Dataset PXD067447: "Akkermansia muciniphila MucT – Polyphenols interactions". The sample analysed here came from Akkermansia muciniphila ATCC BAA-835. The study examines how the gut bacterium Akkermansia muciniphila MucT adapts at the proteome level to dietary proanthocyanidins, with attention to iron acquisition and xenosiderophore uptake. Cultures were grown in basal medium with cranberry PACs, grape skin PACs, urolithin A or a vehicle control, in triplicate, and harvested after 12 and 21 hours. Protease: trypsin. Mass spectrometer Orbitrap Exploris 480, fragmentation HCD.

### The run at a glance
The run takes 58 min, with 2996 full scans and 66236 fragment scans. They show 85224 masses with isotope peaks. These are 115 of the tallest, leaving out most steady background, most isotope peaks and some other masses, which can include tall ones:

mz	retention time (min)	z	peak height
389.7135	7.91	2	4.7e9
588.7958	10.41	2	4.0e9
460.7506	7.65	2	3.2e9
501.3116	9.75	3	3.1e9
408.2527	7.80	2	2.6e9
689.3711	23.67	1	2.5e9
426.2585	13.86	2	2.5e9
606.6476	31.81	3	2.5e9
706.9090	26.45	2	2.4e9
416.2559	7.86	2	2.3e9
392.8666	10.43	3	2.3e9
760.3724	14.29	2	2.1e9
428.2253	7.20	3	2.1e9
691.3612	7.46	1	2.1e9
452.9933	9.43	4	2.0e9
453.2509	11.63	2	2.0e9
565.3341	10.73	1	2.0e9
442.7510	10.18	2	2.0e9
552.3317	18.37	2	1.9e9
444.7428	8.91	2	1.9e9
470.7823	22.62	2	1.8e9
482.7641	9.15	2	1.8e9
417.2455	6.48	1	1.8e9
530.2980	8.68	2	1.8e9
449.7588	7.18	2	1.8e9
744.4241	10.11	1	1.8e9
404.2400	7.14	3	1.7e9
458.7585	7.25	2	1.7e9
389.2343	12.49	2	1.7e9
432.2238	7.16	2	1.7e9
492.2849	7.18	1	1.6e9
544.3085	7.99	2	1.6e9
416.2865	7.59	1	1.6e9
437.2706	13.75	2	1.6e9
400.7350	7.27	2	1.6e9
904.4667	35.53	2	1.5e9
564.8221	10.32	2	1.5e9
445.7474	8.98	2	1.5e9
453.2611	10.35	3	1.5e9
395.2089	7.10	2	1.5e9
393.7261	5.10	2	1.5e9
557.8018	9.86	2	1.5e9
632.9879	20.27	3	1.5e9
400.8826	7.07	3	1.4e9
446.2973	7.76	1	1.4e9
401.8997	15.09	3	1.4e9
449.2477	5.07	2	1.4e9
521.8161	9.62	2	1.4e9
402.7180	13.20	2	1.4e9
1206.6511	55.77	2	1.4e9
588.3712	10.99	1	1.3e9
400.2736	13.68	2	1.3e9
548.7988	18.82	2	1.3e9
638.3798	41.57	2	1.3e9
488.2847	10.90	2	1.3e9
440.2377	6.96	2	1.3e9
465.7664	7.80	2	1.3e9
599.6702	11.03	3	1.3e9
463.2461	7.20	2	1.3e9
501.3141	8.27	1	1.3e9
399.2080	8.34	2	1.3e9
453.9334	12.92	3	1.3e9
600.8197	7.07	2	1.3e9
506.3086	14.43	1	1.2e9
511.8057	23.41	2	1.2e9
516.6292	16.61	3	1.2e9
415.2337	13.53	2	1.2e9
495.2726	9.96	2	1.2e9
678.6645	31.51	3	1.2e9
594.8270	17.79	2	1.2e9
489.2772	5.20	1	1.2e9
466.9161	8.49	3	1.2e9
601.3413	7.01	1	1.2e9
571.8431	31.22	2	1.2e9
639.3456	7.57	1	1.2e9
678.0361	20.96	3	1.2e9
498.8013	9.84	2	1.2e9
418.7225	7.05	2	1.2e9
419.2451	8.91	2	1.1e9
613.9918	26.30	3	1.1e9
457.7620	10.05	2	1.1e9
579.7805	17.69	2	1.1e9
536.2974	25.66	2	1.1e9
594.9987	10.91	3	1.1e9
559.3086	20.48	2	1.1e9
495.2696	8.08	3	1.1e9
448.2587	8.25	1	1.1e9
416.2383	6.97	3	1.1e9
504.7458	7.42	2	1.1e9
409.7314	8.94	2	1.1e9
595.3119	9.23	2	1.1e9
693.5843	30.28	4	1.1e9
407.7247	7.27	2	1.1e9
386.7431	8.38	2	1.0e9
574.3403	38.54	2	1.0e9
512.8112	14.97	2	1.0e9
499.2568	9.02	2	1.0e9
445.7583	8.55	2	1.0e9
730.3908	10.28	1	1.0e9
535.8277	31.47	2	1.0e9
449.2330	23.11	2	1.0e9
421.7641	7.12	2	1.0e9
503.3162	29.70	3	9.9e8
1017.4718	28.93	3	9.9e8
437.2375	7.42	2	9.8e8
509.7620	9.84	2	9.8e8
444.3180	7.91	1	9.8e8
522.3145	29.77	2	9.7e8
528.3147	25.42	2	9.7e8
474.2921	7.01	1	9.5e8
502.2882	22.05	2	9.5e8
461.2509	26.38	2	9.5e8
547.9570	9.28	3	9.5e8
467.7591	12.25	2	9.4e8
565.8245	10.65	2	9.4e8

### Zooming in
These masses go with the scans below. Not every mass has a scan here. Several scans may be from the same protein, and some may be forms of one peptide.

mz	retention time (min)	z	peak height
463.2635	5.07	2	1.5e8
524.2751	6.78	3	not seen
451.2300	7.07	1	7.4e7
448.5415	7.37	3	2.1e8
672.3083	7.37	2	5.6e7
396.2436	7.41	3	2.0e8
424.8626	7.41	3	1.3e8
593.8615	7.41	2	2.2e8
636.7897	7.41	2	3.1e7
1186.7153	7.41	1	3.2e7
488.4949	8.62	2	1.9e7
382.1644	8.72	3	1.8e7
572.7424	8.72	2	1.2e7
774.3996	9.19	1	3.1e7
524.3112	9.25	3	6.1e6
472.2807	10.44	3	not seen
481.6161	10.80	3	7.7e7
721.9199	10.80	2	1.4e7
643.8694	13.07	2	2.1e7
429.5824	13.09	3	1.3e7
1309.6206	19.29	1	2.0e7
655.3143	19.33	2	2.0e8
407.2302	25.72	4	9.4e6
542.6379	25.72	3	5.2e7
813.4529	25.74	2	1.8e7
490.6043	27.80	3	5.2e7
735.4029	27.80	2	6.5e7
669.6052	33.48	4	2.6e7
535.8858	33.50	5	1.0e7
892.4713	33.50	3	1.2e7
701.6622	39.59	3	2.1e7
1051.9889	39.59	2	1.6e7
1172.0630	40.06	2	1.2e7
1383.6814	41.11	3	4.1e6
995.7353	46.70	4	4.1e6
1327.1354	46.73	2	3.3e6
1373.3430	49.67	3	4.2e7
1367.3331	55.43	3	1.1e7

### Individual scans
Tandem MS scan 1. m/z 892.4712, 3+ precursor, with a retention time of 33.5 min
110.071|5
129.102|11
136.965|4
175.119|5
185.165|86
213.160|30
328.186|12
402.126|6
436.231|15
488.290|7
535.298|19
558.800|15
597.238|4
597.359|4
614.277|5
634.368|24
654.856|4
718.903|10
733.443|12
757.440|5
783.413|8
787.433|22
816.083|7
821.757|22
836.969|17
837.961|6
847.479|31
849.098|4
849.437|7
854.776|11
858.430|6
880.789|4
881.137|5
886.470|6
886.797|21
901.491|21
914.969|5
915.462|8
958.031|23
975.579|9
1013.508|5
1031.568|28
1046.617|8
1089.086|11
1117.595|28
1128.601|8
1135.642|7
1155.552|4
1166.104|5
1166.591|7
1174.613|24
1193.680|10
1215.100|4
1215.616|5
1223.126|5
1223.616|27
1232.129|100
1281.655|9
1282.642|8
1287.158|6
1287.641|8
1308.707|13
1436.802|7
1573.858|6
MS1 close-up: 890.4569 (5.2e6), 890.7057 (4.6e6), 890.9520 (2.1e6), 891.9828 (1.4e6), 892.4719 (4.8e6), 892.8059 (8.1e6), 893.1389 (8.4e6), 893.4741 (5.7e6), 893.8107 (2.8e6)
Explained peaks: 175.12: y1, 436.23: y4, 535.30: y5, 634.37: y6, 733.44: y7, 847.48: y8, 975.58: y9, 488.29: y9^2, 1046.62: y10, 1193.68: y11, 1308.71: y12, 654.86: y12^2, 1436.80: y13, 718.90: y13^2, 1573.86: y14, 787.43: y14^2, 836.97: y15^2, 901.49: y16^2, 958.03: y17^2, 1031.57: y18^2, 1089.09: y19^2, 1117.60: y20^2, 1174.61: y21^2, 783.41: y21^3, 1232.13: y22^2, 821.76: y22^3, 1281.66: y23^2, 854.78: y23^3, 213.16: b2, 328.19: b3, 614.28: b6, 914.97: b16^2, 1166.10: y21-NH3^2, 1223.13: y22-H2O^2, 1223.62: y22-NH3^2, 185.17: a2, 886.47: parent-H2O^3, 886.80: parent-NH3^3, 402.13: DNGD internal, 110.07: Imm-H
Possible identities:
1. LVDNGDFLEVHKDFAKNVVVGFGR	almost certain, 99%

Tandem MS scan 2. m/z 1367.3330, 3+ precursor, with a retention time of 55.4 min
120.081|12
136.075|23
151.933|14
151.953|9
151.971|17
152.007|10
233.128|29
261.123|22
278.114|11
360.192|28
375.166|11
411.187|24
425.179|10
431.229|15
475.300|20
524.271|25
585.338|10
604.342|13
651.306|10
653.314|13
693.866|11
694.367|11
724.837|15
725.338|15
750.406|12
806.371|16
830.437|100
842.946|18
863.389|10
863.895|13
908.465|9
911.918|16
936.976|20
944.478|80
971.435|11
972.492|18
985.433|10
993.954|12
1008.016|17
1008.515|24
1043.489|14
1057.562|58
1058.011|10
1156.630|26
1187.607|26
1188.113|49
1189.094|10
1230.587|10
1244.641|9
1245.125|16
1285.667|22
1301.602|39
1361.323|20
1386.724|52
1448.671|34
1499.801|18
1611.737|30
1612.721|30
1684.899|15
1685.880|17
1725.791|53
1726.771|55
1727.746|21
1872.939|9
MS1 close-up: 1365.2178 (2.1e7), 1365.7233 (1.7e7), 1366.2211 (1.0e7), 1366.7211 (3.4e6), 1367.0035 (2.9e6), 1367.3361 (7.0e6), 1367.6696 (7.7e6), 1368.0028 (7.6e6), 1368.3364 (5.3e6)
Explained peaks: 475.30: y4, 604.34: y5, 830.44: y7, 944.48: y8, 1057.56: y9, 1156.63: y10, 1285.67: y11, 1386.72: y12, 693.87: y12^2, 1499.80: y13, 750.41: y13^2, 1684.90: y15, 842.95: y15^2, 411.19: b4-NH3, 524.27: b5-NH3, 653.31: b6-NH3, 1361.32: parent-H2O^3, 360.19: PYV internal, 375.17: YNP internal, 425.18: FYN internal, 431.23: PYVA internal, 120.08: Imm-F, 136.08: Imm-Y, 694.37: y12^2+i
Possible identities:
1. QGELLEE[-18.0106]YRDAFYNPYVAAGM[+15.9949]GQITEVINPEETRAK	less likely, 15%
2. QGELLEEYRD[-18.0106]AFYNPYVAAGM[+15.9949]GQITEVINPEETRAK	less likely, 10%
3. QGE[-18.0106]LLEEYRDAFYNP[+15.9949]YVAAGMGQITEVINPEETRAK	less likely, 10%
The doubt is over which residue is modified.

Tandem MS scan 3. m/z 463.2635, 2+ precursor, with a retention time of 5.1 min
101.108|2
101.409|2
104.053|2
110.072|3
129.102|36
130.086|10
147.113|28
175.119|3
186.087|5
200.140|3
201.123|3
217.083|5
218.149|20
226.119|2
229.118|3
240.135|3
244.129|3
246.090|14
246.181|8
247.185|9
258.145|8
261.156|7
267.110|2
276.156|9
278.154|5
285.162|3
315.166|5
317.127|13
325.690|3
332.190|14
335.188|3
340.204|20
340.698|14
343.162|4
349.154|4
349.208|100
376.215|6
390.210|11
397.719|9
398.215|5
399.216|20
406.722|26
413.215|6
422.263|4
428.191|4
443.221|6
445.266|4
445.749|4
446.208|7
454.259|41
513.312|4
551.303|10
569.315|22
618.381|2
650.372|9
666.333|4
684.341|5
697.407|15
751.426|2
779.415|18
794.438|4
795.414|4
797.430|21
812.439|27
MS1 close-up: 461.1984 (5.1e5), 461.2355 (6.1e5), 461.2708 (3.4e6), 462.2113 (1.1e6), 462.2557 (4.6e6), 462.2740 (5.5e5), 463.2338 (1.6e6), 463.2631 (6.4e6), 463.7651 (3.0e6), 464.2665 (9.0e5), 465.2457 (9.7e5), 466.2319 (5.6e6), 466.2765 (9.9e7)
Explained peaks: 147.11: y1, 276.16: y2, 413.22: y3, 569.32: y4, 285.16: y4^2, 697.41: y5, 349.21: y5^2, 812.44: y6, 406.72: y6^2, 229.12: b2, 513.31: b4, 650.37: b5, 325.69: b5^2, 779.42: b6, 390.21: b6^2, 129.10: y1-H2O, 130.09: y1-NH3, 258.15: y2-H2O, 551.30: y4-H2O, 340.20: y5-H2O^2, 340.70: y5-NH3^2, 795.41: y6-NH3, 397.72: y6-H2O^2, 201.12: a2, 454.26: parent-H2O^2, 244.13: DK internal, 267.11: HE internal, 422.26: KRH internal, 101.11: Imm-K, 110.07: Imm-H
Possible identities:
1. IDKRHEK	almost certain, 99%

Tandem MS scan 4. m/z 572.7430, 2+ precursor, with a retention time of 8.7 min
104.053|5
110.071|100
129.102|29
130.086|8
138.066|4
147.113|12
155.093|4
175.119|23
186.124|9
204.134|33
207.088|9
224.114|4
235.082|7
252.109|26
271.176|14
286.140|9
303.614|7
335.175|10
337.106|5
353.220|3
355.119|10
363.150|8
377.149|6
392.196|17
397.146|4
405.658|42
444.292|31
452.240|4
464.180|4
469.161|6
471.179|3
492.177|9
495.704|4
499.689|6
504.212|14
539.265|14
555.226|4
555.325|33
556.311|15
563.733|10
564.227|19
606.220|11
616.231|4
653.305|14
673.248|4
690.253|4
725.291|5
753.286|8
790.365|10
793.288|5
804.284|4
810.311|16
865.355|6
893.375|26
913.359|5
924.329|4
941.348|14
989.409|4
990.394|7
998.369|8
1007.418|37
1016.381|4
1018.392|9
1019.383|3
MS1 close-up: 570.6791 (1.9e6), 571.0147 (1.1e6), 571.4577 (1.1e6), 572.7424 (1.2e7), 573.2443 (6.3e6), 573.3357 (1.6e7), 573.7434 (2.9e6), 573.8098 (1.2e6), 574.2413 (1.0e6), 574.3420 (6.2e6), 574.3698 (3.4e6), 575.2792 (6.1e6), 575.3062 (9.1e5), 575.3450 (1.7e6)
Explained peaks: 147.11: y1, 204.13: y2, 335.18: y3, 392.20: y4, 539.27: y5, 653.31: y6, 790.37: y7, 893.38: y8, 1007.42: y9, 504.21: y9^2, 252.11: b2, 355.12: b3, 492.18: b4, 606.22: b5, 303.61: b5^2, 753.29: b6, 377.15: b6^2, 810.31: b7, 405.66: b7^2, 941.35: b8, 471.18: b8^2, 998.37: b9, 499.69: b9^2, 129.10: y1-H2O, 130.09: y1-NH3, 186.12: y2-H2O, 990.39: y9-NH3, 495.70: y9-NH3^2, 235.08: b2-NH3, 337.11: b3-H2O, 793.29: b7-NH3, 397.15: b7-NH3^2, 924.33: b8-NH3, 224.11: a2, 464.18: a4, 725.29: a6, 913.36: a8, 563.73: parent-H2O^2, 564.23: parent-NH3^2, 469.16: NCHN internal, 104.05: Imm-M, 110.07: Imm-H
Possible identities:
1. HNCHNFGMGK	almost certain, 99%

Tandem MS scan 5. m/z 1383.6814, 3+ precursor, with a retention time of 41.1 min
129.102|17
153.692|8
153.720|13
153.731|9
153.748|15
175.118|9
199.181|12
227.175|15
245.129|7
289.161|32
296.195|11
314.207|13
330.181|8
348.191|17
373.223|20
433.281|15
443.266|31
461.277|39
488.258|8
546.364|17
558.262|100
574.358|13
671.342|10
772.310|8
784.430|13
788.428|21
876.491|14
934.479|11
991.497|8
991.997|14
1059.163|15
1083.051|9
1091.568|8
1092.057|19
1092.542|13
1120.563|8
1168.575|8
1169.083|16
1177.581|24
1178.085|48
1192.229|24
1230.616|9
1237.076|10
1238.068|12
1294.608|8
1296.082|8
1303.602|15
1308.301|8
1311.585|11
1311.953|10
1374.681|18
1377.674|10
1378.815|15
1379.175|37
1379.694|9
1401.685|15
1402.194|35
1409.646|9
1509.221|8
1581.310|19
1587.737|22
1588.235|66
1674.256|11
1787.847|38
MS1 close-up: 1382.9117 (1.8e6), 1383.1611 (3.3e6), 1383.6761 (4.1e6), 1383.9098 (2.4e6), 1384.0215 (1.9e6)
Explained peaks: 175.12: y1, 289.16: y2, 558.26: y5, 671.34: y6, 784.43: y7, 1303.60: y12, 1402.19: y26^2, 1787.85: y33^2, 227.18: b2, 314.21: b3, 461.28: b4, 574.36: b5, 296.20: b3-H2O, 443.27: b4-H2O, 1674.26: b31-NH3^2, 199.18: a2, 433.28: a4, 546.36: a5, 1377.67: parent-NH3^3, 330.18: LSF-H2O internal, 348.19: LSF internal
Possible identities:
1. LLSFLPSNNTEEPPHKLDTPLDLSADEGMSDLIPGDNR as its M+1 isotope	about even, 50%
2. LLSFLPSNNTEEPPHKLN[+0.9840]TPLDLSADEGMSDLIPGDNR as its M+1 isotope	less likely, 20%
3. LLSFLPSN[+0.9840]NTEEPPHKLNTPLDLSADEGMSDLIPGDNR as its M+1 isotope	less likely, 10%
4. LLSFLPSNN[+0.9840]TEEPPHKLNTPLDLSADEGMSDLIPGDNR as its M+1 isotope	less likely, 10%

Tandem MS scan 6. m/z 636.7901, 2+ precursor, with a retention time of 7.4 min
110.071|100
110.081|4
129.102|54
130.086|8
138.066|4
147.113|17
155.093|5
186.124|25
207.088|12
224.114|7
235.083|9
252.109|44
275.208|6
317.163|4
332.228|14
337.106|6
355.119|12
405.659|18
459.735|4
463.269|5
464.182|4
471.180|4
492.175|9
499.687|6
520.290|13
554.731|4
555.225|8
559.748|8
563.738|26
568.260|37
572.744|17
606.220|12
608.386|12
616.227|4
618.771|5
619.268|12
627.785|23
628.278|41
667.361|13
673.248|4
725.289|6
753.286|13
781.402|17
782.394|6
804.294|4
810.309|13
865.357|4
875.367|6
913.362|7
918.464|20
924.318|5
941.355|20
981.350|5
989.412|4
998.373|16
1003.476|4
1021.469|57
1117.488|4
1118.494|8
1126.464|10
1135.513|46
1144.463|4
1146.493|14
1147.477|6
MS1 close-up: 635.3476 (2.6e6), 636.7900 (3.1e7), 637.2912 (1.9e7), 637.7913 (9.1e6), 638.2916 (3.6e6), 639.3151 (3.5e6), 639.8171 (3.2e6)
Relative to scan 4, the neutral mass is about 128.09 Da heavier. Recurring here: that scan's b6, b7, b7^2, b8, b8^2, b9, b9^2 and y1. Moved by the same mass: scan 4's y2 to 332.23 (y3 here), y3 to 463.27 (y4 here), y4 to 520.29 (y5 here), y5 to 667.36 (y6 here), y6 to 781.40 (y7 here).
Explained peaks: 147.11: y1, 275.21: y2, 332.23: y3, 463.27: y4, 520.29: y5, 667.36: y6, 781.40: y7, 918.46: y8, 459.74: y8^2, 1021.47: y9, 1135.51: y10, 568.26: y10^2, 252.11: b2, 355.12: b3, 492.18: b4, 606.22: b5, 753.29: b6, 810.31: b7, 405.66: b7^2, 941.36: b8, 471.18: b8^2, 998.37: b9, 499.69: b9^2, 1126.46: b10, 563.74: b10^2, 129.10: y1-H2O, 130.09: y1-NH3, 1118.49: y10-NH3, 559.75: y10-NH3^2, 235.08: b2-NH3, 337.11: b3-H2O, 924.32: b8-NH3, 981.35: b9-NH3, 554.73: b10-H2O^2, 555.23: b10-NH3^2, 224.11: a2, 464.18: a4, 725.29: a6, 627.79: parent-H2O^2, 628.28: parent-NH3^2, 186.12: GK internal, 317.16: MGK internal, 110.07: Imm-H
Possible identities:
1. HNCHNFGMGKK	almost certain, 99%

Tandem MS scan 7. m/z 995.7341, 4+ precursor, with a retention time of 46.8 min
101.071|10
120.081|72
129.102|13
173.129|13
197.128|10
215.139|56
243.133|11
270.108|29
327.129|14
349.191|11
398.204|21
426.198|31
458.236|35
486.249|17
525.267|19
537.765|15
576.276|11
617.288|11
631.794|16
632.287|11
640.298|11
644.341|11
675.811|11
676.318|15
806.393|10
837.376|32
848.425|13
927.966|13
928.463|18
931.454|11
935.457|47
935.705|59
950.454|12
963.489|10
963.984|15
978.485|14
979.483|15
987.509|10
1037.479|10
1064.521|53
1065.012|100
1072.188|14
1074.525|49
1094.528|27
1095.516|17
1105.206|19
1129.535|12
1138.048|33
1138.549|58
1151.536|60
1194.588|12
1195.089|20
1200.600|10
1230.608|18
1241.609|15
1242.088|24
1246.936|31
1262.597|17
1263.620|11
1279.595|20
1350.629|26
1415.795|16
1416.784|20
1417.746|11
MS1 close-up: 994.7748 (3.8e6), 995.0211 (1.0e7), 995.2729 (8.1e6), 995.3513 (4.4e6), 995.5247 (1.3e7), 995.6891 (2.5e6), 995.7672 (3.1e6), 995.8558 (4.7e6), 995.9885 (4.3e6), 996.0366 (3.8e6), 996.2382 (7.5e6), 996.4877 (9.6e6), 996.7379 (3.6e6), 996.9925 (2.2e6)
Explained peaks: 349.19: y3, 486.25: y4, 617.29: y5, 837.38: y7, 950.45: y8, 1037.48: y9, 1094.53: y10, 1151.54: y11, 576.28: y11^2, 1279.60: y12, 640.30: y12^2, 1350.63: y13, 675.81: y13^2, 243.13: b2, 129.10: y1-H2O, 631.79: y12-NH3^2, 215.14: a2, 270.11: PGD internal, 327.13: PGDG internal, 426.20: PGDGV internal, 525.27: PGDGVV internal, 101.07: Imm-Q, 120.08: Imm-F, 676.32: y13^2+i
Possible identities:
1. EIPGDGVVSGFGLVDGRPVACAASDFLAQGGSLGYMHAMK	highly likely, 90%

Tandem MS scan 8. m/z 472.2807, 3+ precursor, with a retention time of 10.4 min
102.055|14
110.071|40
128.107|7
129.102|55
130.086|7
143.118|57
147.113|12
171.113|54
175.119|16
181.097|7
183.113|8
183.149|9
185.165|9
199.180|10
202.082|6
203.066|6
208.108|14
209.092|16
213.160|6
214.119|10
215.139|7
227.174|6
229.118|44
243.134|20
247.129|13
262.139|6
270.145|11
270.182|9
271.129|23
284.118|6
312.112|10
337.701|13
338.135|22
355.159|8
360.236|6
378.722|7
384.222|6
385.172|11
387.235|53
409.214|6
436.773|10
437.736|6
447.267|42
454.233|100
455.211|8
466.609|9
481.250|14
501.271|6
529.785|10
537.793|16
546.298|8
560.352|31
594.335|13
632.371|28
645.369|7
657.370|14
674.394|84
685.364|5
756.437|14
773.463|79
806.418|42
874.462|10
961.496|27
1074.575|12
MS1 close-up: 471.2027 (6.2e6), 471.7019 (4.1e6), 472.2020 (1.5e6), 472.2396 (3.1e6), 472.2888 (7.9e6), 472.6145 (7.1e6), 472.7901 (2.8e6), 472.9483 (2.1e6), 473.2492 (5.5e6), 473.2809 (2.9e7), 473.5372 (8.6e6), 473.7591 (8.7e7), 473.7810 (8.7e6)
Explained peaks: 147.11: y1, 262.14: y2, 874.46: y8, 437.74: y8^2, 961.50: y9, 481.25: y9^2, 1074.58: y10, 537.79: y10^2, 594.34: y11^2, 129.10: y1-H2O, 130.09: y1-NH3, 466.61: parent-NH3^3, 102.06: Imm-E
Possible identities:
1. KVILSGGQEKIDK	highly likely, 90%
Apparently also in the isolation window: AVVNLSGRK, 2+, precursor 472.29. Ions: 171.11: b2, 270.18: b3, 360.24: y3, 384.22: b4, 447.27: y4, 560.35: y5, 674.39: y6, 773.46: y7

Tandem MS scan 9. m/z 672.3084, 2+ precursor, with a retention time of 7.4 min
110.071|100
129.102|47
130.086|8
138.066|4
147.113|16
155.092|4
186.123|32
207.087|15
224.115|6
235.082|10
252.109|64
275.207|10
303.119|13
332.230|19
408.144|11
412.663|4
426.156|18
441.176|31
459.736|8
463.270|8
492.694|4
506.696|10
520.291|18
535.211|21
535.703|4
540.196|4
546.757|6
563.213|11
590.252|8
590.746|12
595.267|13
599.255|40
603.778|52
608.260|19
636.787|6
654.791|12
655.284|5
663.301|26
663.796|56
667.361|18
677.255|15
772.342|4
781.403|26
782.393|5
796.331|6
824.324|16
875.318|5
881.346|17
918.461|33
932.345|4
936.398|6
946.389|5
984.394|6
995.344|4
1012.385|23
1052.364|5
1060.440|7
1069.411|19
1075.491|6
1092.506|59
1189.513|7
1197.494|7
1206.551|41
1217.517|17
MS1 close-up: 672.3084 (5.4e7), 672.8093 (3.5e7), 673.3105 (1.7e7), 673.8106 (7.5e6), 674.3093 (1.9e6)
Relative to scan 6, this peptide measures about 71.04 Da heavier. Recurring here: scan 6's y2, y3, y4, y5, y6, y7, y8 and y8^2. Shifted by that mass: scan 6's b3 to 426.16, b4 to 563.21, b5 to 677.26, b6 to 824.32, b7 to 881.35.
Explained peaks: 147.11: y1, 275.21: y2, 332.23: y3, 463.27: y4, 520.29: y5, 667.36: y6, 781.40: y7, 918.46: y8, 459.74: y8^2, 1092.51: y9, 546.76: y9^2, 1206.55: y10, 603.78: y10^2, 252.11: b2, 426.16: b3, 563.21: b4, 677.26: b5, 824.32: b6, 412.66: b6^2, 881.35: b7, 441.18: b7^2, 1012.39: b8, 506.70: b8^2, 1069.41: b9, 535.21: b9^2, 1197.49: b10, 599.26: b10^2, 129.10: y1-H2O, 130.09: y1-NH3, 1075.49: y9-NH3, 1189.51: y10-NH3, 595.27: y10-NH3^2, 235.08: b2-NH3, 408.14: b3-H2O, 590.25: b10-H2O^2, 590.75: b10-NH3^2, 224.12: a2, 796.33: a6, 984.39: a8, 663.30: parent-H2O^2, 663.80: parent-NH3^2, 186.12: GK internal, 540.20: NC[+71.0371]HN internal, 110.07: Imm-H
Possible identities:
1. HNC[+71.0371]HNFGMGKK	highly likely, 90%

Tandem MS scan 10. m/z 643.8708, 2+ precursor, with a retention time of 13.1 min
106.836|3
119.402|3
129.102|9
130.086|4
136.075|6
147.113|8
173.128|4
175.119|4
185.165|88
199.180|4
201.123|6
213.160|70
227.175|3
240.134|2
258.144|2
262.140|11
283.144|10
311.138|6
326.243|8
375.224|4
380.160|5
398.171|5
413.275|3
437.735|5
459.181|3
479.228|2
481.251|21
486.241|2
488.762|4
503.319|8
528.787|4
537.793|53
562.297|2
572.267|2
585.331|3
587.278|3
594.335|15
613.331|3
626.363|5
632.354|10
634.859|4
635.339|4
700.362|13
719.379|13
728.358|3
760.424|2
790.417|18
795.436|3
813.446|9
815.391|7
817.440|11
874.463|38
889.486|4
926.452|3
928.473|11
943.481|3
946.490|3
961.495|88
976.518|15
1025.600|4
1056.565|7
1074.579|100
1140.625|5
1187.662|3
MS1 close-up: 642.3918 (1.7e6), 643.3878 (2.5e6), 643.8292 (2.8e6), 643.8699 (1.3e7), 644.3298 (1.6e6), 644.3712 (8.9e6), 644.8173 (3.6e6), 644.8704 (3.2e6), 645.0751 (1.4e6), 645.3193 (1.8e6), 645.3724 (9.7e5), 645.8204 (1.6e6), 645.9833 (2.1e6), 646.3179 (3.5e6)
Compared with scan 8, this peptide measures about 128.09 Da lighter. Shared peaks include scan 8's y2, y8, y8^2, y9, y9^2, y10, y10^2 and y11^2.
Explained peaks: 147.11: y1, 262.14: y2, 375.22: y3, 503.32: y4, 760.42: y6, 817.44: y7, 874.46: y8, 437.74: y8^2, 961.50: y9, 481.25: y9^2, 1074.58: y10, 537.79: y10^2, 1187.66: y11, 594.34: y11^2, 213.16: b2, 326.24: b3, 413.28: b4, 1025.60: b10, 1140.63: b11, 129.10: y1-H2O, 130.09: y1-NH3, 943.48: y9-H2O, 1056.57: y10-H2O, 528.79: y10-H2O^2, 585.33: y11-H2O^2, 185.17: a2, 634.86: parent-H2O^2, 173.13: LS-CO internal, 199.18: IL-CO internal, 201.12: LS internal, 227.18: IL internal, 240.13: EK-H2O internal, 258.14: EK internal
Possible identities:
1. VILSGGQEKIDK	almost certain, 99%

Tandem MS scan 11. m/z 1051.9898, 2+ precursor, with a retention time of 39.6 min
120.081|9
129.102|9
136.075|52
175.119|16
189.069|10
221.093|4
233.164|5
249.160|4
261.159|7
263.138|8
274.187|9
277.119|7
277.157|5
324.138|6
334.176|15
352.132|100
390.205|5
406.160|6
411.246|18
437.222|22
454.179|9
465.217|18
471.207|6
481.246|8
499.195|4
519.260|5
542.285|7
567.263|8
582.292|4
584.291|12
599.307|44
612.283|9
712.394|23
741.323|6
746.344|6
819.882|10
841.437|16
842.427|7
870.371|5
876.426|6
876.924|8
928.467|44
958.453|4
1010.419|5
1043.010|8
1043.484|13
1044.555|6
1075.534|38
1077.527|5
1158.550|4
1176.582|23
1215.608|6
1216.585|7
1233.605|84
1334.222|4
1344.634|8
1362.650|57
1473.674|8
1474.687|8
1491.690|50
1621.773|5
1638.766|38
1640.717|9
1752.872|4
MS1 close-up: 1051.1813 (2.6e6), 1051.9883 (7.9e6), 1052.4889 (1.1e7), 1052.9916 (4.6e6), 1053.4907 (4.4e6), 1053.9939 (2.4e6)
Explained peaks: 175.12: y1, 274.19: y2, 411.25: y3, 542.29: y4, 599.31: y5, 712.39: y6, 841.44: y7, 928.47: y8, 1075.53: y9, 1176.58: y10, 1233.61: y11, 1362.65: y12, 1491.69: y13, 746.34: y13^2, 1638.77: y14, 819.88: y14^2, 876.43: y15^2, 189.07: b2, 352.13: b3, 465.22: b4, 612.28: b5, 741.32: b6, 870.37: b7, 1216.59: y11-NH3, 1344.63: y12-H2O, 1473.67: y13-H2O, 1010.42: b9-H2O, 324.14: a3, 437.22: a4, 584.29: a5, 1043.48: parent-NH3^2, 221.09: GY internal, 233.16: LF-CO internal, 249.16: YL-CO internal, 261.16: LF internal, 277.12: FE internal, 277.16: YL internal, 334.18: GYL internal, 390.21: LFE internal, 406.16: FEE internal, 481.25: GYLF internal, 120.08: Imm-F, 136.08: Imm-Y, 876.92: y15^2+i, 1474.69: y13-H2O+i
Possible identities:
1. MGYLFEEGTFSEIGMHVR	almost certain, 99%

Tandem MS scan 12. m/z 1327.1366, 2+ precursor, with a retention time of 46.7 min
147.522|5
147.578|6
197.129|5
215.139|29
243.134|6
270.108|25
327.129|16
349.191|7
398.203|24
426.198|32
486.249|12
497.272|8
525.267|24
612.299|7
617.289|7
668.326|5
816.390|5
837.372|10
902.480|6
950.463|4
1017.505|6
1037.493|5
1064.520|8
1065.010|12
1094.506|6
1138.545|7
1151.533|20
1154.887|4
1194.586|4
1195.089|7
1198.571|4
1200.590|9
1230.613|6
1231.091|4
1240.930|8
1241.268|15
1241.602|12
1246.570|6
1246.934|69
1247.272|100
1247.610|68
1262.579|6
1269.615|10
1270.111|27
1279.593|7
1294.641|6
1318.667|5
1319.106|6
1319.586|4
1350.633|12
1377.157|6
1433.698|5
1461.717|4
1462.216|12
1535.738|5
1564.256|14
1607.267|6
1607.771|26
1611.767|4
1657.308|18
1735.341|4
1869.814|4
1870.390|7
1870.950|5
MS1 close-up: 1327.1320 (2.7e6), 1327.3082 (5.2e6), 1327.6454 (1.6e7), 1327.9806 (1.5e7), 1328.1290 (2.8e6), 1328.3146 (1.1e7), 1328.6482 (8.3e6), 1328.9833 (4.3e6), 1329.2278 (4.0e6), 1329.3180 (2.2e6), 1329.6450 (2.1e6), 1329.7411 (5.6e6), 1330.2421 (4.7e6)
Relative to scan 7, this peptide measures about 1326.65 Da lighter. Recurring here: that scan's y5, y7, y8, y9, y10, y11, y12 and y13.
Explained peaks: 349.19: y3, 486.25: y4, 617.29: y5, 837.37: y7, 950.46: y8, 1037.49: y9, 1094.51: y10, 1151.53: y11, 1279.59: y12, 1350.63: y13, 1269.62: y25^2, 1262.58: y12-NH3, 1270.11: y25^2+i
Possible identities:
1. DGRPVACAASDFLAQGGSLGYMHAMK	highly likely, 90%

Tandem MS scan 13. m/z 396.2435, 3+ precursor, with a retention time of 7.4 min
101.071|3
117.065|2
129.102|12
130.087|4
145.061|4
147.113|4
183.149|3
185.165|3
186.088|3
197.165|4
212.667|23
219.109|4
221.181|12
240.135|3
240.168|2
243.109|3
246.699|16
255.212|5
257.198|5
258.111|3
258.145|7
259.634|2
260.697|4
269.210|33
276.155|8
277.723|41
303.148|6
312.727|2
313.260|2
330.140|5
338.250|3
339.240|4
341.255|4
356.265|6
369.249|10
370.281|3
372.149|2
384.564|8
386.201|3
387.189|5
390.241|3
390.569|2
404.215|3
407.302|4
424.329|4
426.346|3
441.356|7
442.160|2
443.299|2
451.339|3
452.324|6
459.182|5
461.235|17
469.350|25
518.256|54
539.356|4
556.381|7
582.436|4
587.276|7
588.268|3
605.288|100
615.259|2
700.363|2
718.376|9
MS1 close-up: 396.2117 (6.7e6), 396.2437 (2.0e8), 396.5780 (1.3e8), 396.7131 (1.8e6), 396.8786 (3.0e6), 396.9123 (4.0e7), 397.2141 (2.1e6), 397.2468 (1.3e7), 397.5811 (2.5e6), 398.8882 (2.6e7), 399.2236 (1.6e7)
Explained peaks: 147.11: y1, 276.16: y2, 404.22: y3, 461.24: y4, 518.26: y5, 259.63: y5^2, 605.29: y6, 303.15: y6^2, 718.38: y7, 257.20: b2, 129.10: b2^2, 356.27: b3, 469.35: b4, 582.44: b5, 130.09: y1-NH3, 258.15: y2-H2O, 386.20: y3-H2O, 387.19: y3-NH3, 587.28: y6-H2O, 588.27: y6-NH3, 700.36: y7-H2O, 240.17: b2-NH3, 339.24: b3-NH3, 451.34: b4-H2O, 452.32: b4-NH3, 441.36: a4, 390.24: parent-H2O^3, 390.57: parent-NH3^3, 117.07: SG-CO internal, 145.06: SG internal, 186.09: GQ internal, 243.11: GGQ internal, 258.11: QE internal, 330.14: SGGQ internal, 341.26: KVI internal, 372.15: GGQE internal, 101.07: Imm-Q
Possible identities:
1. KKVILSGGQEK	almost certain, 99%

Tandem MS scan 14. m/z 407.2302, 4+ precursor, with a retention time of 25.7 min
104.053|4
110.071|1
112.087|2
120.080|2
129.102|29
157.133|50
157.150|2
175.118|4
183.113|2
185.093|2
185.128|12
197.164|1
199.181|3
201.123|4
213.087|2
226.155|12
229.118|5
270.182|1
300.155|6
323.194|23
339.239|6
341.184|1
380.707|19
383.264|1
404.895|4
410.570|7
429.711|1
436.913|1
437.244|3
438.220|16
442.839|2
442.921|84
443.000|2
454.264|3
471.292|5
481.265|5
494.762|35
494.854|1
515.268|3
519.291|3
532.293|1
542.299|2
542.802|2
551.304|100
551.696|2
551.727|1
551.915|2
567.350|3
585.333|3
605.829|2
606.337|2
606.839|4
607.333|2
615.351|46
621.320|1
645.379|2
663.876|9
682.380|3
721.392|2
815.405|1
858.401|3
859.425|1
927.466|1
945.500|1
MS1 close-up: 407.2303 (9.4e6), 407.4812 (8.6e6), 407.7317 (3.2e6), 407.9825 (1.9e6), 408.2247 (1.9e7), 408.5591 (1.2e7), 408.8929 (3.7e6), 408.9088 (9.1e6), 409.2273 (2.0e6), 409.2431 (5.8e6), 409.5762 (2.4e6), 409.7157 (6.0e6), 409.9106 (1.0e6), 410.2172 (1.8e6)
Explained peaks: 175.12: y1, 532.29: y4, 645.38: y5, 323.19: y5^2, 380.71: y6^2, 438.22: y7^2, 494.76: y8^2, 551.30: y9^2, 615.35: y10^2, 410.57: y10^3, 663.88: y11^2, 442.92: y11^3, 721.39: y12^2, 481.27: y12^3, 185.13: b2, 300.16: b3, 515.27: y4-NH3, 858.40: y7-NH3, 429.71: y7-NH3^2, 542.30: y9-H2O^2, 606.84: y10-NH3^2, 157.13: a2, 185.09: DP-CO internal, 201.12: ID-CO internal, 213.09: DP internal, 226.16: PK internal, 229.12: ID internal, 339.24: PKL internal, 341.18: DPK internal, 454.26: IDPK internal, 567.35: PKLID internal, 682.38: PKLIDD internal, 112.09: Imm-R-NH3, 542.80: y9-H2O^2+i
Possible identities:
1. AIDPKLIDDLNSRR	almost certain, 99%

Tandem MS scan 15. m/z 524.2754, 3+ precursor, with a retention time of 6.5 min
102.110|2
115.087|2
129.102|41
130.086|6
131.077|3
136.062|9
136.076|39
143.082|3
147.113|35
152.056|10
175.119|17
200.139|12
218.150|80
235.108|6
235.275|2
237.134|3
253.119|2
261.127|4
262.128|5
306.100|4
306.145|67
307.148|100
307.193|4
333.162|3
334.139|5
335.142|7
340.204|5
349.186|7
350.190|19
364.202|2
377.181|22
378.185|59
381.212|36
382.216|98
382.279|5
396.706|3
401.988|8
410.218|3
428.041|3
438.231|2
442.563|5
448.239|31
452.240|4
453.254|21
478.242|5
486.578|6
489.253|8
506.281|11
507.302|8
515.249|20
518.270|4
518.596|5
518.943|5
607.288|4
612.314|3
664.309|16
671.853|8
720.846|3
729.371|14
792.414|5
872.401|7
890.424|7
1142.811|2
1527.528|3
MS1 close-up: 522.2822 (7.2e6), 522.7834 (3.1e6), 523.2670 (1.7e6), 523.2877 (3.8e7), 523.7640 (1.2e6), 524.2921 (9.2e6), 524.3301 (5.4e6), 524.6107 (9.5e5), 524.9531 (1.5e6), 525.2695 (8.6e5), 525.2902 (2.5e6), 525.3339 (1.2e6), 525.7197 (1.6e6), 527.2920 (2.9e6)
Relative to scan 3, this peptide measures about 645.29 Da heavier. Shifted by that mass, divided by the ion's charge: scan 3's y1 to 792.41 (y7 here), y5^2 to 671.85 (y11^2 here), y6^2 to 729.37 (y12^2 here).
Explained peaks: 175.12: y1, 478.24: y4, 607.29: y5, 664.31: y6, 792.41: y7, 396.71: y7^2, 671.85: y11^2, 448.24: y11^3, 729.37: y12^2, 486.58: y12^3, 720.85: y12-NH3^2, 381.21: b6-H2O^2, 518.27: parent-H2O^3, 518.60: parent-NH3^3
Possible identities:
1. IDKRHEKGEMTAR	highly likely, 90%

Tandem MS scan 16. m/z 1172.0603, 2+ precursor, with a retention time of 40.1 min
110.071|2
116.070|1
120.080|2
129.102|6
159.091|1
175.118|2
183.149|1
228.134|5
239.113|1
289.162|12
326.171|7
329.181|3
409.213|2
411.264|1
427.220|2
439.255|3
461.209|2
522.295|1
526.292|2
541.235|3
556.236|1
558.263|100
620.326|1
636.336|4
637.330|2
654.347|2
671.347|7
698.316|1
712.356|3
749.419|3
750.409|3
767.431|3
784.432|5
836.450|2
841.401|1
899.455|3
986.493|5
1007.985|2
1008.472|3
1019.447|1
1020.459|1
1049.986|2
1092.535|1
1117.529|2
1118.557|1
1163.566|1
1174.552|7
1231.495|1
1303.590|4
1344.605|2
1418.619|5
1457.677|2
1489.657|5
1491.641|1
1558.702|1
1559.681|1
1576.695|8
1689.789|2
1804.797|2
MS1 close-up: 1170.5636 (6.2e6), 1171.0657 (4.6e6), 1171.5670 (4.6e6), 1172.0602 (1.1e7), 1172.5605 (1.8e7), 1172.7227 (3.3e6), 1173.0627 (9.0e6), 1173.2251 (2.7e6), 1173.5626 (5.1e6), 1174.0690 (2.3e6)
Explained peaks: 175.12: y1, 289.16: y2, 461.21: y4, 558.26: y5, 671.35: y6, 784.43: y7, 899.46: y8, 986.49: y9, 1117.53: y10, 1174.55: y11, 1303.59: y12, 1418.62: y13, 1489.66: y14, 1576.70: y15, 1689.79: y16, 1804.80: y17, 1007.99: y19^2, 228.13: b2, 329.18: b3, 654.35: b6, 767.43: b7, 1559.68: b15, 541.24: y5-NH3, 1049.99: y20-NH3^2, 409.21: b4-NH3, 522.30: b5-NH3, 636.34: b6-H2O, 749.42: b7-H2O, 750.41: b7-NH3, 836.45: b8-H2O, 326.17: PLD internal, 427.22: TPLD internal, 439.26: PLDL internal
Possible identities:
1. LNTPLDLSADEGMSDLIPGDNR	almost certain, 99%

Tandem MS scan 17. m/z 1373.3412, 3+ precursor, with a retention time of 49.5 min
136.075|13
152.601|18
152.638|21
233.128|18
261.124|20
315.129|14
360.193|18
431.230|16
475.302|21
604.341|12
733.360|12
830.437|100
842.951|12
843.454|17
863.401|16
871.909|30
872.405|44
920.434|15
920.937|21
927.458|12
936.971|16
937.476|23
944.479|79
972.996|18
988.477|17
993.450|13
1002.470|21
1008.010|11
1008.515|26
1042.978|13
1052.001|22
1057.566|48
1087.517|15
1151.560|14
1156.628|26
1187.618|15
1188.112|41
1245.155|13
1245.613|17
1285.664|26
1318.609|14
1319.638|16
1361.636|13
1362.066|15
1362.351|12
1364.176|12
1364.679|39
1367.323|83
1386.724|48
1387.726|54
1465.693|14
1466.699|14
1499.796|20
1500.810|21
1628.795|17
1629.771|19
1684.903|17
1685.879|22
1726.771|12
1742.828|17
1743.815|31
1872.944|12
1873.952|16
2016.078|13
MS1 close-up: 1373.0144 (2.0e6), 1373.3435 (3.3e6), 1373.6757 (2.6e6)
Explained peaks: 475.30: y4, 604.34: y5, 830.44: y7, 944.48: y8, 1057.57: y9, 1156.63: y10, 1285.66: y11, 1386.72: y12, 1499.80: y13, 1684.90: y15, 842.95: y15^2, 315.13: b3, 927.46: y8-NH3, 1367.32: parent-H2O^3, 360.19: PYV internal, 431.23: PYVA internal, 136.08: Imm-Y, 843.45: y15^2+i, 1387.73: y12+i, 1500.81: y13+i
Possible identities:
1. QGELLEEYRDAFYNPYVAAGM[+15.9949]GQITEVINPEETRAK	about even, 45%
2. QGELLEEYRDAFYNP[+15.9949]YVAAGMGQITEVINPEETRAK	about even, 40%
The doubt is over which residue is modified.

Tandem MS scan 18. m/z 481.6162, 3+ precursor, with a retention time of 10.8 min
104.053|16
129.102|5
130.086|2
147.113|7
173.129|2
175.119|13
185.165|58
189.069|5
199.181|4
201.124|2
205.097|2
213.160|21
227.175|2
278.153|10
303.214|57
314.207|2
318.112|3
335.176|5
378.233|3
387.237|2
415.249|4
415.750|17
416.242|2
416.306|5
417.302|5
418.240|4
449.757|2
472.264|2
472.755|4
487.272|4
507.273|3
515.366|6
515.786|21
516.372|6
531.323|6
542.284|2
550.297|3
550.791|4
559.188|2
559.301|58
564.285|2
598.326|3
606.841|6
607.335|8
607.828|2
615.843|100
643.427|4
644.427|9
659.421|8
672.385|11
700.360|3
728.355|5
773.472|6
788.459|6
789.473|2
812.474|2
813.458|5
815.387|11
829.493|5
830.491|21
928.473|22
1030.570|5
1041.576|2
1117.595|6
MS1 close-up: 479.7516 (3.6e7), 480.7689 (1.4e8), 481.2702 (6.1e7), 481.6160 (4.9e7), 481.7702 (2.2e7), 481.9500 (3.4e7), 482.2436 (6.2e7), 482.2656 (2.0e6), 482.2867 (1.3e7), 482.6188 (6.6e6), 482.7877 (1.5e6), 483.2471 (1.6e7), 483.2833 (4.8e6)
Against scan 10, the neutral mass is about 156.10 Da heavier. The peaks in common include that scan's b2. Shifted by that mass: scan 10's y1 to 303.21 (y2 here), y2 to 418.24 (y3 here), y3 to 531.32 (y4 here), y4 to 659.42 (y5 here), y8 to 1030.57 (y9 here).
Explained peaks: 175.12: y1, 303.21: y2, 418.24: y3, 531.32: y4, 659.42: y5, 788.46: y6, 487.27: y8^2, 1030.57: y9, 515.79: y9^2, 1117.60: y10, 559.30: y10^2, 615.84: y11^2, 672.39: y12^2, 213.16: b2, 449.76: y7-H2O^2, 507.27: y9-NH3^2, 550.30: y10-H2O^2, 550.79: y10-NH3^2, 606.84: y11-H2O^2, 607.34: y11-NH3^2, 185.17: a2, 173.13: LS-CO internal, 199.18: IL-CO internal, 201.12: LS internal, 227.18: IL internal, 314.21: ILS internal
Possible identities:
1. VILSGGQEKIDKR	almost certain, 99%

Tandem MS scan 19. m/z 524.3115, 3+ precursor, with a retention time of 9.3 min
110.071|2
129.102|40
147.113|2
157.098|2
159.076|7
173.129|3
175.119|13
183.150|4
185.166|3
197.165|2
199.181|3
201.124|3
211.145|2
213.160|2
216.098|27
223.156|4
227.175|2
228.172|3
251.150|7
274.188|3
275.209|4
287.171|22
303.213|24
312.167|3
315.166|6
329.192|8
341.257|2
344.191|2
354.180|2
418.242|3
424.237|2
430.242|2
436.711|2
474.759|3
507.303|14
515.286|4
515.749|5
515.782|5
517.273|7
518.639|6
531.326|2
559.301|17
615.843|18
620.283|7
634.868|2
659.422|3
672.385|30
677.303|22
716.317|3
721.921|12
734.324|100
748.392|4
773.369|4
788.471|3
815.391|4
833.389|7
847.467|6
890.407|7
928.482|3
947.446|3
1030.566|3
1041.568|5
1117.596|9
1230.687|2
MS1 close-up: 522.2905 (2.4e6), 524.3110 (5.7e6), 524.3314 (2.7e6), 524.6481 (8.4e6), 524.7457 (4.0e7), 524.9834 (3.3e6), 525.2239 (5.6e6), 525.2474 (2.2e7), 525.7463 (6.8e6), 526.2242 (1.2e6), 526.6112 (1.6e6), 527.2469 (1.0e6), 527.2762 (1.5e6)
Compared with scan 18, the neutral mass is about 128.09 Da heavier. Recurring here: that scan's y5, y6, y9, y9^2, y10, y10^2, y11^2 and y12^2.
Explained peaks: 175.12: y1, 303.21: y2, 418.24: y3, 531.33: y4, 659.42: y5, 788.47: y6, 1030.57: y9, 515.78: y9^2, 1117.60: y10, 559.30: y10^2, 1230.69: y11, 615.84: y11^2, 672.39: y12^2, 721.92: y13^2, 228.17: b2, 341.26: b3, 634.87: b12^2, 211.15: b2-NH3, 518.64: parent-NH3^3
Possible identities:
1. KVILSGGQEKIDKR	highly likely, 90%
Apparently also in the isolation window: TGGVGGCSTPGR, 2+, precursor 524.75. Ions: 159.08: b2, 216.10: b3, 315.17: b4, 329.19: y3, 430.24: y4, 517.27: y5, 620.28: y6, 677.30: y7, 734.32: y8, 833.39: y9

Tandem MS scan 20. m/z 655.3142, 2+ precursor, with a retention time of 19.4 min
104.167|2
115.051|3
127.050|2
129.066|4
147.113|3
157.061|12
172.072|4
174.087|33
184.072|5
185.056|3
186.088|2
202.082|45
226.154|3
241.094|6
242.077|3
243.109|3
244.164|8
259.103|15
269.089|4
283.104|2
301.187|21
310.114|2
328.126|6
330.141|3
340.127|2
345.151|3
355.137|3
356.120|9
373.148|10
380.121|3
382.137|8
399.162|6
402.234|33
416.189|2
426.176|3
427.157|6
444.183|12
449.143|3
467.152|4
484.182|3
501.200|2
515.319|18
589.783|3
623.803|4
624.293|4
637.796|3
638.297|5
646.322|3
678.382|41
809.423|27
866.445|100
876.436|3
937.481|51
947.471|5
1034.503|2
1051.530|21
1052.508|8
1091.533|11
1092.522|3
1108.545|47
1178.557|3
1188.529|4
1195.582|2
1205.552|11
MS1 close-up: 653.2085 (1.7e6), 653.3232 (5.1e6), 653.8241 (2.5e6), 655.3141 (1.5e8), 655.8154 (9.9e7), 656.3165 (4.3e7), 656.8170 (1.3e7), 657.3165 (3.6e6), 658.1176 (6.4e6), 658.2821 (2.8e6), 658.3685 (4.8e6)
Explained peaks: 147.11: y1, 244.16: y2, 301.19: y3, 402.23: y4, 515.32: y5, 678.38: y6, 809.42: y7, 866.45: y8, 937.48: y9, 1051.53: y10, 1108.55: y11, 1195.58: y12, 202.08: b2, 259.10: b3, 373.15: b4, 444.18: b5, 501.20: b6, 226.15: y2-H2O, 1034.50: y10-NH3, 1178.56: y12-NH3, 589.78: y12-NH3^2, 184.07: b2-H2O, 185.06: b2-NH3, 241.09: b3-H2O, 242.08: b3-NH3, 355.14: b4-H2O, 356.12: b4-NH3, 426.18: b5-H2O, 427.16: b5-NH3, 484.18: b6-NH3, 174.09: a2, 345.15: a4, 416.19: a5, 129.07: AG internal, 172.07: GN internal, 186.09: NA internal, 243.11: GNA internal, 330.14: SGNA internal
Possible identities:
1. NSGNAGMYITGPK	almost certain, 99%

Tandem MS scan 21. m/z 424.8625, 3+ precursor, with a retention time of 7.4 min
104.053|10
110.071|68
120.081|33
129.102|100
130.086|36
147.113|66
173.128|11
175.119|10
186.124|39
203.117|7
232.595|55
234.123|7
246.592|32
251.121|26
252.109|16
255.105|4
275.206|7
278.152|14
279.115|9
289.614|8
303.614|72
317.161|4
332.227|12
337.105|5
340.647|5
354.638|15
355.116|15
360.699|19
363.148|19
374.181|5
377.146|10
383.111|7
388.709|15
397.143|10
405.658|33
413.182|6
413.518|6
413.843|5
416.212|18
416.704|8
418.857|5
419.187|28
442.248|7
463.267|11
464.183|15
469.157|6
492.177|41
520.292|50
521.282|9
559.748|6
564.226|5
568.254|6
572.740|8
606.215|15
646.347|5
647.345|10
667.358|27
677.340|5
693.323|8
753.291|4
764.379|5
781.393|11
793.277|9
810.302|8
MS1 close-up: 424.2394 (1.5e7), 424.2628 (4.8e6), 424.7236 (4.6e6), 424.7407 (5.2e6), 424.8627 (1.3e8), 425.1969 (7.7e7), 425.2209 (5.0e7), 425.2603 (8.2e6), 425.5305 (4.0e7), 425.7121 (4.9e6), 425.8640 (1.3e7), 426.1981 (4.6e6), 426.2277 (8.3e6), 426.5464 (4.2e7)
Same neutral mass as scan 6, in a different charge state and at about the same time. The peaks in common include scan 6's y1, y2, y3, y4, y5, y6, y7 and y10^2.
Explained peaks: 147.11: y1, 275.21: y2, 332.23: y3, 463.27: y4, 520.29: y5, 667.36: y6, 781.39: y7, 568.25: y10^2, 252.11: b2, 355.12: b3, 492.18: b4, 246.59: b4^2, 606.22: b5, 303.61: b5^2, 753.29: b6, 377.15: b6^2, 810.30: b7, 405.66: b7^2, 129.10: y1-H2O, 130.09: y1-NH3, 764.38: y7-NH3, 559.75: y10-NH3^2, 337.11: b3-H2O, 793.28: b7-NH3, 397.14: b7-NH3^2, 464.18: a4, 418.86: parent-H2O^3, 419.19: parent-NH3^3, 186.12: GK internal, 317.16: MGK internal, 374.18: GMGK internal, 469.16: NCHN internal, 104.05: Imm-M, 110.07: Imm-H, 120.08: Imm-F
Possible identities:
1. HNCHNFGMGKK	almost certain, 99%

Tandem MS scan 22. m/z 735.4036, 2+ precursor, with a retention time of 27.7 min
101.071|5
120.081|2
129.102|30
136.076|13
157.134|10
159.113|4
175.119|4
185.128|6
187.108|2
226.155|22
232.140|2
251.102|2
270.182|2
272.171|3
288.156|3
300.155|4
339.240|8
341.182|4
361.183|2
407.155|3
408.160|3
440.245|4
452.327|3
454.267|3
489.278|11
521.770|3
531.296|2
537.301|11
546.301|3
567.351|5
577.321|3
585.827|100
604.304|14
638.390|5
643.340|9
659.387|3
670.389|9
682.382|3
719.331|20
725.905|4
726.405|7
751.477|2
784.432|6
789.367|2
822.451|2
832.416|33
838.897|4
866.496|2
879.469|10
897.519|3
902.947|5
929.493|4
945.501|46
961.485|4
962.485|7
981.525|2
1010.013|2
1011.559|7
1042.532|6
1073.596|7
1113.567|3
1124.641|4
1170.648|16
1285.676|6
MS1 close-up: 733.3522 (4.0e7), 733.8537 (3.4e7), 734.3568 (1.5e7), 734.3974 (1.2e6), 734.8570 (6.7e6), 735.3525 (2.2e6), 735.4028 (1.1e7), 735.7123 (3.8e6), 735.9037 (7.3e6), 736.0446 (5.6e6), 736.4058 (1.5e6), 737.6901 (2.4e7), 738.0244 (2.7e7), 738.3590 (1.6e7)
Compared with scan 14, the neutral mass is about 156.10 Da lighter. The peaks in common include scan 14's b2, b3 and y1. Moved by the same mass, divided by the ion's charge: that scan's y5 to 489.28 (y4 here), y10^2 to 537.30 (y9^2 here), y11^2 to 585.83 (y10^2 here), y12^2 to 643.34 (y11^2 here).
Explained peaks: 175.12: y1, 489.28: y4, 604.30: y5, 719.33: y6, 832.42: y7, 945.50: y8, 1073.60: y9, 537.30: y9^2, 1170.65: y10, 585.83: y10^2, 1285.68: y11, 643.34: y11^2, 185.13: b2, 300.16: b3, 638.39: b6, 751.48: b7, 866.50: b8, 981.53: b9, 157.13: a2, 226.16: PK internal, 339.24: PKL internal, 341.18: DPK internal, 454.27: IDPK internal, 567.35: PKLID internal, 682.38: PKLIDD internal
Possible identities:
1. AIDPKLIDDLNSR	almost certain, 99%
Apparently also in the isolation window: SVTLKVDGEYAYGYLKNER, 3+, precursor 735.71. Ions: 187.11: b2, 288.16: b3, 546.30: y4, 659.39: y5, 822.45: y6, 879.47: y7, 929.49: b9, 1042.53: y8, 1113.57: y9

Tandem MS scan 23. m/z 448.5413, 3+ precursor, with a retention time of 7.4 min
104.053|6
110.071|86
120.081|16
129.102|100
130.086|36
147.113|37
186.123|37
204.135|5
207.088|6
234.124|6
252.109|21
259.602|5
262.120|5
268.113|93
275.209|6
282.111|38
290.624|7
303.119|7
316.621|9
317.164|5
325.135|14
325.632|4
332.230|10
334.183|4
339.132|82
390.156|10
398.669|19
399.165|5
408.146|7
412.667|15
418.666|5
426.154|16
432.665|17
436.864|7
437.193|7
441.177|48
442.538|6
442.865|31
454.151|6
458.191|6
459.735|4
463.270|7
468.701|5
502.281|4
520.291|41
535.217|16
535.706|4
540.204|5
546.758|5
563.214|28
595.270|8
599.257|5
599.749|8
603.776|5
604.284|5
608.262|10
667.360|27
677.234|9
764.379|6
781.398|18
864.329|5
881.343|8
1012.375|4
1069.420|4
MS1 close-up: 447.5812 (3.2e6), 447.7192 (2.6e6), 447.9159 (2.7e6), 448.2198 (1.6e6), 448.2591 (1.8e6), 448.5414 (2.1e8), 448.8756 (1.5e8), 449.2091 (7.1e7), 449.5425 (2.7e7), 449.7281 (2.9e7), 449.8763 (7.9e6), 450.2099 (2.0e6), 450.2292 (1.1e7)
Same neutral mass as scan 9, at another charge and at about the same time. Shared peaks include scan 9's y3, y4, y5, y6, y7, y8^2, y9^2 and y10^2.
Explained peaks: 147.11: y1, 275.21: y2, 332.23: y3, 463.27: y4, 520.29: y5, 667.36: y6, 334.18: y6^2, 781.40: y7, 459.74: y8^2, 546.76: y9^2, 603.78: y10^2, 252.11: b2, 426.15: b3, 563.21: b4, 282.11: b4^2, 339.13: b5^2, 412.67: b6^2, 881.34: b7, 441.18: b7^2, 1012.38: b8, 1069.42: b9, 599.26: b10^2, 129.10: y1-H2O, 130.09: y1-NH3, 764.38: y7-NH3, 595.27: y10-NH3^2, 408.15: b3-H2O, 864.33: b7-NH3, 432.67: b7-NH3^2, 535.22: a4, 442.54: parent-H2O^3, 442.87: parent-NH3^3, 186.12: GK internal, 234.12: NF-CO internal, 262.12: NF internal, 317.16: MGK internal, 104.05: Imm-M, 110.07: Imm-H, 120.08: Imm-F
Possible identities:
1. HNC[+71.0371]HNFGMGKK	highly likely, 90%

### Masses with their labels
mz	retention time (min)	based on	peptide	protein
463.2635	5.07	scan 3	IDKRHEK	Carboxyl transferase (B2UM96)
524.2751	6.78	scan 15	IDKRHEKGEMTAR	Carboxyl transferase (B2UM96)
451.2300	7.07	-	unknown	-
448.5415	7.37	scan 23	HNC[+71.0371]HNFGMGKK	Carboxyl transferase (B2UM96)
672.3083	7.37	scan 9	HNC[+71.0371]HNFGMGKK	Carboxyl transferase (B2UM96)
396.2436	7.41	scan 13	KKVILSGGQEK	Carboxyl transferase (B2UM96)
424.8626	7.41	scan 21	HNCHNFGMGKK	Carboxyl transferase (B2UM96)
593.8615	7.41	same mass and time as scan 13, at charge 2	KKVILSGGQEK	Carboxyl transferase (B2UM96)
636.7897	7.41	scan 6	HNCHNFGMGKK	Carboxyl transferase (B2UM96)
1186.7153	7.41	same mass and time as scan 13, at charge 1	KKVILSGGQEK	Carboxyl transferase (B2UM96)
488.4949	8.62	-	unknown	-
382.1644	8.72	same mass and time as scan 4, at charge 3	HNCHNFGMGK	Carboxyl transferase (B2UM96)
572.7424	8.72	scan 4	HNCHNFGMGK	Carboxyl transferase (B2UM96)
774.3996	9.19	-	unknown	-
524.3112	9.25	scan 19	KVILSGGQEKIDKR	Carboxyl transferase (B2UM96)
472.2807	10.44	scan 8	KVILSGGQEKIDK	Carboxyl transferase (B2UM96)
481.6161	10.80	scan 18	VILSGGQEKIDKR	Carboxyl transferase (B2UM96)
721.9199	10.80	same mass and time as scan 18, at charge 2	VILSGGQEKIDKR	Carboxyl transferase (B2UM96)
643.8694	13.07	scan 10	VILSGGQEKIDK	Carboxyl transferase (B2UM96)
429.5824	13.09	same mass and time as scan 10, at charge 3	VILSGGQEKIDK	Carboxyl transferase (B2UM96)
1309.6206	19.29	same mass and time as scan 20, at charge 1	NSGNAGMYITGPK	Carboxyl transferase (B2UM96)
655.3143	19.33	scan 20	NSGNAGMYITGPK	Carboxyl transferase (B2UM96)
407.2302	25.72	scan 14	AIDPKLIDDLNSRR	Carboxyl transferase (B2UM96)
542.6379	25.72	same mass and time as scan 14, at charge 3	AIDPKLIDDLNSRR	Carboxyl transferase (B2UM96)
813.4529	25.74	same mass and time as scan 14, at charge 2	AIDPKLIDDLNSRR	Carboxyl transferase (B2UM96)
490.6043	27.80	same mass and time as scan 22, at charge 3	AIDPKLIDDLNSR	Carboxyl transferase (B2UM96)
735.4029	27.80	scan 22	AIDPKLIDDLNSR	Carboxyl transferase (B2UM96)
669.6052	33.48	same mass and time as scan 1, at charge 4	LVDNGDFLEVHKDFAKNVVVGFGR	Carboxyl transferase (B2UM96)
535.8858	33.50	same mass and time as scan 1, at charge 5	LVDNGDFLEVHKDFAKNVVVGFGR	Carboxyl transferase (B2UM96)
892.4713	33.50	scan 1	LVDNGDFLEVHKDFAKNVVVGFGR	Carboxyl transferase (B2UM96)
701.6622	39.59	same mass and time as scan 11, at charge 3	MGYLFEEGTFSEIGMHVR	Carboxyl transferase (B2UM96)
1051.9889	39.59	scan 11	MGYLFEEGTFSEIGMHVR	Carboxyl transferase (B2UM96)
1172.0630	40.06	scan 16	LNTPLDLSADEGMSDLIPGDNR	Carboxyl transferase (B2UM96)
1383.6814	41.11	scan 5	LLSFLPSNNTEEPPHKLDTPLDLSADEGMSDLIPGDNR as its M+1 isotope (only a guess)	-
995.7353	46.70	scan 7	EIPGDGVVSGFGLVDGRPVACAASDFLAQGGSLGYMHAMK	Carboxyl transferase (B2UM96)
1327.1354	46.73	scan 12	DGRPVACAASDFLAQGGSLGYMHAMK	Carboxyl transferase (B2UM96)
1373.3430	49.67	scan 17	QGELLEEYRDAFYNPYVAAGM[+15.9949]GQITEVINPEETRAK (site uncertain)	a variant or close relative of Carboxyl transferase (B2UM96)
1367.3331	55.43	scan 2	QGELLEE[-18.0106]YRDAFYNPYVAAGM[+15.9949]GQITEVINPEETRAK (only a guess)	a variant or close relative of Carboxyl transferase (B2UM96), if the peptide is right

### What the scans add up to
- Scans 1, 3, 4, 6, 7, 8, 9, 10, 11, 12, 13, 14, 15, 16, 17, 18, 19, 20, 21, 22 and 23: 18 peptides of Carboxyl transferase (Amuc_0201, B2UM96) or of its close relatives. Scan 2 may belong here too.